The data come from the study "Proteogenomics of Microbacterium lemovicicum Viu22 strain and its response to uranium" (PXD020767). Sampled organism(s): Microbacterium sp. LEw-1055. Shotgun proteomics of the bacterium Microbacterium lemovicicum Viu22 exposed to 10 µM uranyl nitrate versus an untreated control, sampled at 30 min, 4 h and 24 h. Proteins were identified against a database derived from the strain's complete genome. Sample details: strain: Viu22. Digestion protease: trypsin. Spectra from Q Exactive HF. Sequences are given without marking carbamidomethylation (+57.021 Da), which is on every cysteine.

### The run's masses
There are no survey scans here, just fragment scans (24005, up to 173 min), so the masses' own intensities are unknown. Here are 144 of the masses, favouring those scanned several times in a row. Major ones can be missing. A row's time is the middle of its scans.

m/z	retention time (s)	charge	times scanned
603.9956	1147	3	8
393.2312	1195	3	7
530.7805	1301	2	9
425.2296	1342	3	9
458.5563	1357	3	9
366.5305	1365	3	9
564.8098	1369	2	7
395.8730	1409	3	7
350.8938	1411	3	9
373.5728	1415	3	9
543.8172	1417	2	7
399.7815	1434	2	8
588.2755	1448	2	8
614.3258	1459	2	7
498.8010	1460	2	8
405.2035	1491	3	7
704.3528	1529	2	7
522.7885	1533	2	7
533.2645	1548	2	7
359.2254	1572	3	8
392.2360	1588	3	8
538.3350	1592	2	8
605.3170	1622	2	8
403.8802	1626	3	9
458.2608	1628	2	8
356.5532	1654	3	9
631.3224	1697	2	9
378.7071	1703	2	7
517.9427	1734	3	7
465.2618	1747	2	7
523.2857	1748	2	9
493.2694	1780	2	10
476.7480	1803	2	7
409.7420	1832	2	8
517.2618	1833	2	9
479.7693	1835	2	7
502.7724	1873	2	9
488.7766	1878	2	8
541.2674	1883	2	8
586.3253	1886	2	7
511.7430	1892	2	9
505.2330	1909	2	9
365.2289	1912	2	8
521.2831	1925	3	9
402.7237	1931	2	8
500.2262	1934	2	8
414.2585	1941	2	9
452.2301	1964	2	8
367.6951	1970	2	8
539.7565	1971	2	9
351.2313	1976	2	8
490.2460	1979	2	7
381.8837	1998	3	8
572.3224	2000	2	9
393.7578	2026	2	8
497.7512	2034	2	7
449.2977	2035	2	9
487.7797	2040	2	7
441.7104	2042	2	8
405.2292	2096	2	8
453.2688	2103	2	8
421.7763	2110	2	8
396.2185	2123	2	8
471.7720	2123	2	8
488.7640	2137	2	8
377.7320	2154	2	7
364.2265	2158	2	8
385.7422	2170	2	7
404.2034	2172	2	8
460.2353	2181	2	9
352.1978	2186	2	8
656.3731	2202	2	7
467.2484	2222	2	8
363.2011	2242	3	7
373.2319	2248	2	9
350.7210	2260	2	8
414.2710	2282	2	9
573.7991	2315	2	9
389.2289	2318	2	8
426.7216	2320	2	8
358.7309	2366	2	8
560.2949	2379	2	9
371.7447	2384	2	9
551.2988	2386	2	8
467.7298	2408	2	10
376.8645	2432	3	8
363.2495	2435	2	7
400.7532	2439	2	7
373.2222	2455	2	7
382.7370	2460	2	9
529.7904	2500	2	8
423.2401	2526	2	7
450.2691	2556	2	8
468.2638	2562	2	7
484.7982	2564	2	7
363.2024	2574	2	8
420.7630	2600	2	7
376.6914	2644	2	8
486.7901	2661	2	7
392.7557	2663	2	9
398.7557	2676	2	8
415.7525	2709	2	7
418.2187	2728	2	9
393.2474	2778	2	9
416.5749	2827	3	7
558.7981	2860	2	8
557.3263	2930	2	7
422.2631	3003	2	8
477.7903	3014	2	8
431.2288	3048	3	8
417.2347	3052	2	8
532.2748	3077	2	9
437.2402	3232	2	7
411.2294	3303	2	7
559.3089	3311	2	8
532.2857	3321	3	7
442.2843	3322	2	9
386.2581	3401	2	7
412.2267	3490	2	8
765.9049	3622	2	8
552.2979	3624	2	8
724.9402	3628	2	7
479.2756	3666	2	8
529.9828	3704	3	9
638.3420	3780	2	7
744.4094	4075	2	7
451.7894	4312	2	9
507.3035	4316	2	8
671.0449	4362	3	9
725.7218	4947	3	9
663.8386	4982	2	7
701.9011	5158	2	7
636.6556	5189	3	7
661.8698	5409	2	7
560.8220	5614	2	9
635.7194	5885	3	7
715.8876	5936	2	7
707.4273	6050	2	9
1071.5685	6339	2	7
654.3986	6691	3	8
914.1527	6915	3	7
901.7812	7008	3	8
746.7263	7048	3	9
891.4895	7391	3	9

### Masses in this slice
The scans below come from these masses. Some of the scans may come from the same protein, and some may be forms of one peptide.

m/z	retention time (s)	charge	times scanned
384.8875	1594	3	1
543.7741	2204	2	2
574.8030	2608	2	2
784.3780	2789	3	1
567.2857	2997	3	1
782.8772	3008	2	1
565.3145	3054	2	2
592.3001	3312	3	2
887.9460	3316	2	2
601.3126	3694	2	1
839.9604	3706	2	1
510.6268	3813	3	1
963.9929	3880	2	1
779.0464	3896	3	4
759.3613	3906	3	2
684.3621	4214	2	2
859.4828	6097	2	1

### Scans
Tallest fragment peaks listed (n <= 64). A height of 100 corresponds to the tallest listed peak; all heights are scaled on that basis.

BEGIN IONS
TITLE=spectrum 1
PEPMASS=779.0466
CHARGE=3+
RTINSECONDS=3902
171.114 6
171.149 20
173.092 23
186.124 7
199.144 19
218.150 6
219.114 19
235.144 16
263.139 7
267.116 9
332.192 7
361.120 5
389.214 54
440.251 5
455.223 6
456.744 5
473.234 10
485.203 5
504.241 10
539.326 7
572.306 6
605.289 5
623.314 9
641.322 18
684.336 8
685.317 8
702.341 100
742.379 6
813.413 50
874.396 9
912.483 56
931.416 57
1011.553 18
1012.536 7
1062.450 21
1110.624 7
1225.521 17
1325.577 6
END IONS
Peak identities: AV internal (171.114), VV-CO internal (171.149), b2 (173.092), GK internal (186.124), VV internal (199.144), y2 (218.150), VY-CO internal (235.144), VY internal (263.139), y3 (332.192), MGGD internal (361.120), y4 (389.214), PATAV internal (440.251), b5-H2O (455.223), b10(2+) (456.744), b5 (473.234), PTDGN internal (485.203), y5 (504.241), y6 (605.289), b7-H2O (623.314), b7 (641.322), y7-H2O (684.336), y7-NH3 (685.317), y7 (702.341), b8 (742.379), b9 (813.413), y9 (874.396), b10 (912.483), y10 (931.416), b11 (1011.553), y11 (1062.450), b12 (1110.624), y12 (1225.521)
Best hit: TAGKDPATAVVVYMGGDPTDGNAK
Match confidence: secure, 99%

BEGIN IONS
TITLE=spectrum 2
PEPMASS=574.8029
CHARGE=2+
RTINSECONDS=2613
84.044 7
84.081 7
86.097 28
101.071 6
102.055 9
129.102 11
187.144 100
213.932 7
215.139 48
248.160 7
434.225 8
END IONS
Peak identities: imm. K-NH3 (84.081), imm. L/I (86.097), y1-H2O (129.102), a2 (187.144), b2 (215.139), y2 (248.160), y4 (434.225)
Best hit: TLVGAAAMADTK
Match confidence: probable, 90%

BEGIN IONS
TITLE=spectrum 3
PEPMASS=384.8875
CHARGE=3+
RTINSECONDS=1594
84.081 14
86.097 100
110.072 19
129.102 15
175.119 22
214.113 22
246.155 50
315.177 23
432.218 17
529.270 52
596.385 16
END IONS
Peak identities: imm. L/I (86.097), y1 (175.119), y2 (246.155), b3 (315.177), y4 (432.218), y5 (529.270)
Best hit: TGRIPVPGEAR
Match confidence: secure, 99%

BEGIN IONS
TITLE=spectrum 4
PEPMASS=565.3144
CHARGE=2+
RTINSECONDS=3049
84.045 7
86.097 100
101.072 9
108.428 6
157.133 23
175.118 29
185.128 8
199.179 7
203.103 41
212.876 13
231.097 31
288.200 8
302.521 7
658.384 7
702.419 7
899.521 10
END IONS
Peak identities: imm. E-H2O (84.045), imm. L/I (86.097), imm. Q (101.072), y1 (175.118), a2 (203.103), b2 (231.097), y2 (288.200), y5 (658.384), y7 (899.521)
Best hit: TELQQELIR
Match confidence: secure, 99%

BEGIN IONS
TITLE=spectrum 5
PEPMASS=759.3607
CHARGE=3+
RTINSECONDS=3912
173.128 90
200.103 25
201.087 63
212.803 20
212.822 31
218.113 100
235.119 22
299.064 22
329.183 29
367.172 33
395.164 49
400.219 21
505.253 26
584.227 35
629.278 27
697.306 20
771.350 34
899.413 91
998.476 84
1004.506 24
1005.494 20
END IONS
Peak identities: nothing assigned
Best hit: none found

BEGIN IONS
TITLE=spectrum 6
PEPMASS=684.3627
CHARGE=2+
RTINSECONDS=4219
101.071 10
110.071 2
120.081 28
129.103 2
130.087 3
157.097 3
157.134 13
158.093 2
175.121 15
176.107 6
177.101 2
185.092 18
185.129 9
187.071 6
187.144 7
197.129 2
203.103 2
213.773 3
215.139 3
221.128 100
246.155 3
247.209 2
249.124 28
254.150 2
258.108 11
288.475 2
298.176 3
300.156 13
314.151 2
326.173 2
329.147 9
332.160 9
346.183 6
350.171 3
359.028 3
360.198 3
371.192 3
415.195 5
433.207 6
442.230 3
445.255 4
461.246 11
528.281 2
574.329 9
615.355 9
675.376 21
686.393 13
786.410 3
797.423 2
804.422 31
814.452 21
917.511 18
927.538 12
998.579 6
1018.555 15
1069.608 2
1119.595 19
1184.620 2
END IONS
Peak identities: imm. F (120.081), y1-NH3 (158.093), y1 (175.121), TT-H2O internal (185.092), TL-CO internal (187.144), TL-H2O internal (197.129), TT internal (203.103), TL internal (215.139), a2 (221.128), y2 (246.155), b2 (249.124), b3-H2O (332.160), b3 (350.171), y3 (360.198), b4-H2O (433.207), y4 (461.246), y5 (574.329), y6 (675.376), y7-H2O (786.410), y7 (804.422), y8 (917.511), y9 (1018.555), y10 (1119.595)
Best hit: TFTTLETLTNAR
Match confidence: secure, 99%
Source protein: Glucose-6-phosphate isomerase (pgi, A0A147F198, Microbacterium testaceum)
Likely also present: ALDAAIQAAVVGNR (2+, m/z 684.88): b2 (185.129), b3 (300.156), y3 (346.183), b4 (371.192), b5 (442.230), y4 (445.255), y6 (615.355), y7 (686.393), y8 (814.452), y9 (927.538), y10 (998.579), y11 (1069.608)

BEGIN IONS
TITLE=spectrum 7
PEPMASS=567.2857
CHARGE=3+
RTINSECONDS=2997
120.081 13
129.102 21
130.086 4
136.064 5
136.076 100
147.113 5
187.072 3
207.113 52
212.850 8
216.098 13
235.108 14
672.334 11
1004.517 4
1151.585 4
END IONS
Peak identities: imm. F (120.081), y1-H2O (129.102), y1-NH3 (130.086), imm. Y (136.076), y1 (147.113), a2 (207.113), SQ internal (216.098), b2 (235.108), y6 (672.334), y9 (1004.517), y10 (1151.585)
Best hit: AYVSQFGFKGPDQQK
Match confidence: probable, 90%

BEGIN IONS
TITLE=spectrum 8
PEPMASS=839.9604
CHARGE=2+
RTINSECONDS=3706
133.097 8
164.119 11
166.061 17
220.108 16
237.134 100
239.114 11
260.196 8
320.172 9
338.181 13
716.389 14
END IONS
Peak identities: b2 (237.134), HT internal (239.114), y2 (260.196), b3-H2O (320.172), b3 (338.181), y7 (716.389)
Best hit: VHTLVQDAVAQGAELK
Match confidence: probable, 90%

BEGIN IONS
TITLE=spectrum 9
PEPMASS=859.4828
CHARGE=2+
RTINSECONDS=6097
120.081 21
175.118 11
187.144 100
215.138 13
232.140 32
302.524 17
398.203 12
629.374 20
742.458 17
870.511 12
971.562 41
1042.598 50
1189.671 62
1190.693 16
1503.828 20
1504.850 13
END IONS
Peak identities: imm. F (120.081), y1 (175.118), a2 (187.144), b2 (215.138), y2 (232.140), b5-H2O (398.203), y6 (629.374), y7 (742.458), y8 (870.511), y9 (971.562), y10 (1042.598), y11 (1189.671), y15 (1503.828)
Best hit: TIGGSLFATQLGQVIGR
Match confidence: secure, 99%

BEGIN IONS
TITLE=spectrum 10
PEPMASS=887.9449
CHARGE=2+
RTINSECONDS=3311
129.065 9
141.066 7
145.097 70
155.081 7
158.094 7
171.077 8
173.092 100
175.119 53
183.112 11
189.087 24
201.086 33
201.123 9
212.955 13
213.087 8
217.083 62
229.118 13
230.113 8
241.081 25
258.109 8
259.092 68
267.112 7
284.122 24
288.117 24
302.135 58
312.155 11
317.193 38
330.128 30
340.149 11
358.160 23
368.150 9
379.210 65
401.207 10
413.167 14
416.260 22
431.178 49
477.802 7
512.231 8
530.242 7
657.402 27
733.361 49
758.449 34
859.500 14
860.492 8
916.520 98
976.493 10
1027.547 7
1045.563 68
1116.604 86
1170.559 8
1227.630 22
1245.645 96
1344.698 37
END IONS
Peak identities: GA internal (129.065), a2 (145.097), b2-H2O (155.081), y1-NH3 (158.094), b2 (173.092), y1 (175.119), AE internal (201.086), EV-CO internal (201.123), EV internal (229.118), TGA internal (230.113), EE-H2O internal (241.081), AEG internal (258.109), EE internal (259.092), b3-H2O (284.122), EGT internal (288.117), b3 (302.135), y3 (317.193), AEE internal (330.128), EEV-H2O internal (340.149), EEV internal (358.160), b4-H2O (413.167), y4 (416.260), b4 (431.178), b5-H2O (512.231), b5 (530.242), y7 (657.402), y8 (758.449), y9 (859.500), y10 (916.520), y11-H2O (1027.547), y11 (1045.563), y12 (1116.604), y13-H2O (1227.630), y13 (1245.645), y14 (1344.698)
Best hit: TAEEVEAEGTTGALVAAR
Match confidence: secure, 99%
Source protein: Glucose-6-phosphate isomerase (pgi, A0A147F198, Microbacterium testaceum)

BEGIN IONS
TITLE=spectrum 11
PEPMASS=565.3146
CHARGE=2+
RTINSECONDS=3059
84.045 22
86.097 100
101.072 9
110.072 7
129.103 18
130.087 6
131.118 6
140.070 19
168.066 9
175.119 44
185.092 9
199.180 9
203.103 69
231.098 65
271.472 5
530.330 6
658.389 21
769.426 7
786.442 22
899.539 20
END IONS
The same precursor as scan 4 and at about the same time. Shared peaks include scan 4's b2, y1, y5 and y7.
Peak identities: imm. E-H2O (84.045), imm. L/I (86.097), imm. Q (101.072), y1 (175.119), a2 (203.103), b2 (231.098), y4 (530.330), y5 (658.389), y6-NH3 (769.426), y6 (786.442), y7 (899.539)
Best hit: TELQQELIR
Match confidence: secure, 99%

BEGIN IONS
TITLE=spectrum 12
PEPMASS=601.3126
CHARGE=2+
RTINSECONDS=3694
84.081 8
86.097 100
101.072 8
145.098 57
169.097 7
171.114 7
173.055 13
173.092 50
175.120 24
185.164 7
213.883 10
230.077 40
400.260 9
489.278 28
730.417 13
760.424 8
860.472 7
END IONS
Peak identities: imm. L/I (86.097), imm. Q (101.072), AT-CO internal (145.098), GL internal (171.114), b2 (173.055), AT internal (173.092), y1 (175.120), b3 (230.077), y5 (489.278), y7 (730.417)
Best hit: DGGLEQLAATAR
Match confidence: probable, 90%

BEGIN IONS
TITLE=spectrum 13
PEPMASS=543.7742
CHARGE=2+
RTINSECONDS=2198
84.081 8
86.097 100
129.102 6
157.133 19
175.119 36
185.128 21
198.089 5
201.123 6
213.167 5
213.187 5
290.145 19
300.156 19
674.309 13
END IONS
Peak identities: imm. L/I (86.097), a2 (157.133), y1 (175.119), b2 (185.128), y2 (290.145), b3 (300.156), y6 (674.309)
Best hit: IADIATPDDR
Match confidence: secure, 99%

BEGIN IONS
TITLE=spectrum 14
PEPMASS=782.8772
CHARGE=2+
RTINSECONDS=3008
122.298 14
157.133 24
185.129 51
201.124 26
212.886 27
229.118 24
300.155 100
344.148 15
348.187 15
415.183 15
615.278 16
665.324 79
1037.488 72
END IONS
Peak identities: a2 (157.133), b2 (185.129), DL-CO internal (201.124), DL internal (229.118), b3 (300.155), y4 (348.187), ADLD internal (415.183), y7 (665.324), y11 (1037.488)
Best hit: LADLDPSSTPGYSGGK
Match confidence: probable, 90%

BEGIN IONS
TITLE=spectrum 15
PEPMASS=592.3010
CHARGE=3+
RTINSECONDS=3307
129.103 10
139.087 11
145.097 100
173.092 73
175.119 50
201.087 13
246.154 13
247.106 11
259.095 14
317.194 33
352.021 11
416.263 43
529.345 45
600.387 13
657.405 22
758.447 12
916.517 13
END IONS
The same neutral mass as scan 10, at another charge and at about the same time. The peaks in common include scan 10's b2, y1, y3, y4, y7, y8 and y10.
Peak identities: a2 (145.097), b2 (173.092), y1 (175.119), AE internal (201.087), y2 (246.154), EE internal (259.095), y3 (317.194), y4 (416.263), y5 (529.345), y6 (600.387), y7 (657.405), y8 (758.447), y10 (916.517)
Best hit: TAEEVEAEGTTGALVAAR
Match confidence: secure, 99%
Source protein: Glucose-6-phosphate isomerase (pgi, A0A147F198, Microbacterium testaceum)

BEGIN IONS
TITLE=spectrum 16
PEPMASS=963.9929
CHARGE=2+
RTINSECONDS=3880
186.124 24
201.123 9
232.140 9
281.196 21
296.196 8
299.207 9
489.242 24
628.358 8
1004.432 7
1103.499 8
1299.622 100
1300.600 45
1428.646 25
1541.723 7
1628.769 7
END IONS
Peak identities: b2 (186.124), LS internal (201.123), y2 (232.140), b3-H2O (281.196), PVV internal (296.196), b3 (299.207), y4 (489.242), b6 (628.358), y9 (1004.432), y10 (1103.499), y12 (1299.622), y13 (1428.646), y14 (1541.723), y15 (1628.769)
Best hit: GKLSLEPVVEEAADQEGR
Match confidence: secure, 99%

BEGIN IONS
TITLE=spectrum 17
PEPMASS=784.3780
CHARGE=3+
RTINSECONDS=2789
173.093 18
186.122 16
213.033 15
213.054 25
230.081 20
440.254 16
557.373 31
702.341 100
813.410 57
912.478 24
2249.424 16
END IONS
Relative to scan 1, this peptide measures about 15.99 Da heavier. Recurring here: that scan's b2, b9, b10 and y7.
Peak identities: b2 (173.093), GK internal (186.122), PATAV internal (440.254), y7 (702.341), b9 (813.410), b10 (912.478)
Best hit: TAGKDPATAVVVYM(+15.99)GGDPTDGNAK
Match confidence: uncertain, 60%

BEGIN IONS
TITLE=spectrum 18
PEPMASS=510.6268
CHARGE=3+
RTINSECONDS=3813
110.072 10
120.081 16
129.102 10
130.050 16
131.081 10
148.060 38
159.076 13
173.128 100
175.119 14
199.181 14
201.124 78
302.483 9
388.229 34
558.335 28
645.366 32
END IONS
Peak identities: SA-CO internal (131.081), SA internal (159.076), a2 (173.128), y1 (175.119), b2 (201.124), y4 (388.229), y6 (558.335), y7 (645.366)
Best hit: TVLIAGATSASGLAAAR
Match confidence: probable, 90%

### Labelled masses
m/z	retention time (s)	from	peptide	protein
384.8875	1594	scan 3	TGRIPVPGEAR	-
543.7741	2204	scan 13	IADIATPDDR	-
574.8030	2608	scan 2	TLVGAAAMADTK	-
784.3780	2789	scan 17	TAGKDPATAVVVYM(+15.99)GGDPTDGNAK (uncertain)	-
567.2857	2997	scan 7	AYVSQFGFKGPDQQK	-
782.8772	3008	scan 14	LADLDPSSTPGYSGGK	-
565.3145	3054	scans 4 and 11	TELQQELIR	-
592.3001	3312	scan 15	TAEEVEAEGTTGALVAAR	pgi
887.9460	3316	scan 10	TAEEVEAEGTTGALVAAR	pgi
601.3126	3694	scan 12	DGGLEQLAATAR	-
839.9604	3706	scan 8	VHTLVQDAVAQGAELK	-
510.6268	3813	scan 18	TVLIAGATSASGLAAAR	-
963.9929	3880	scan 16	GKLSLEPVVEEAADQEGR	-
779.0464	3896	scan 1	TAGKDPATAVVVYMGGDPTDGNAK	-
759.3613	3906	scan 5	no label	-
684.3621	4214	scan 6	TFTTLETLTNAR	pgi
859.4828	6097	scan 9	TIGGSLFATQLGQVIGR	-

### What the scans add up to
- Scans 6, 10 and 15: 2 peptides of Glucose-6-phosphate isomerase (pgi, A0A147F198, Microbacterium testaceum). These scans cover residues 223-234 and 465-482 of its 571 residues.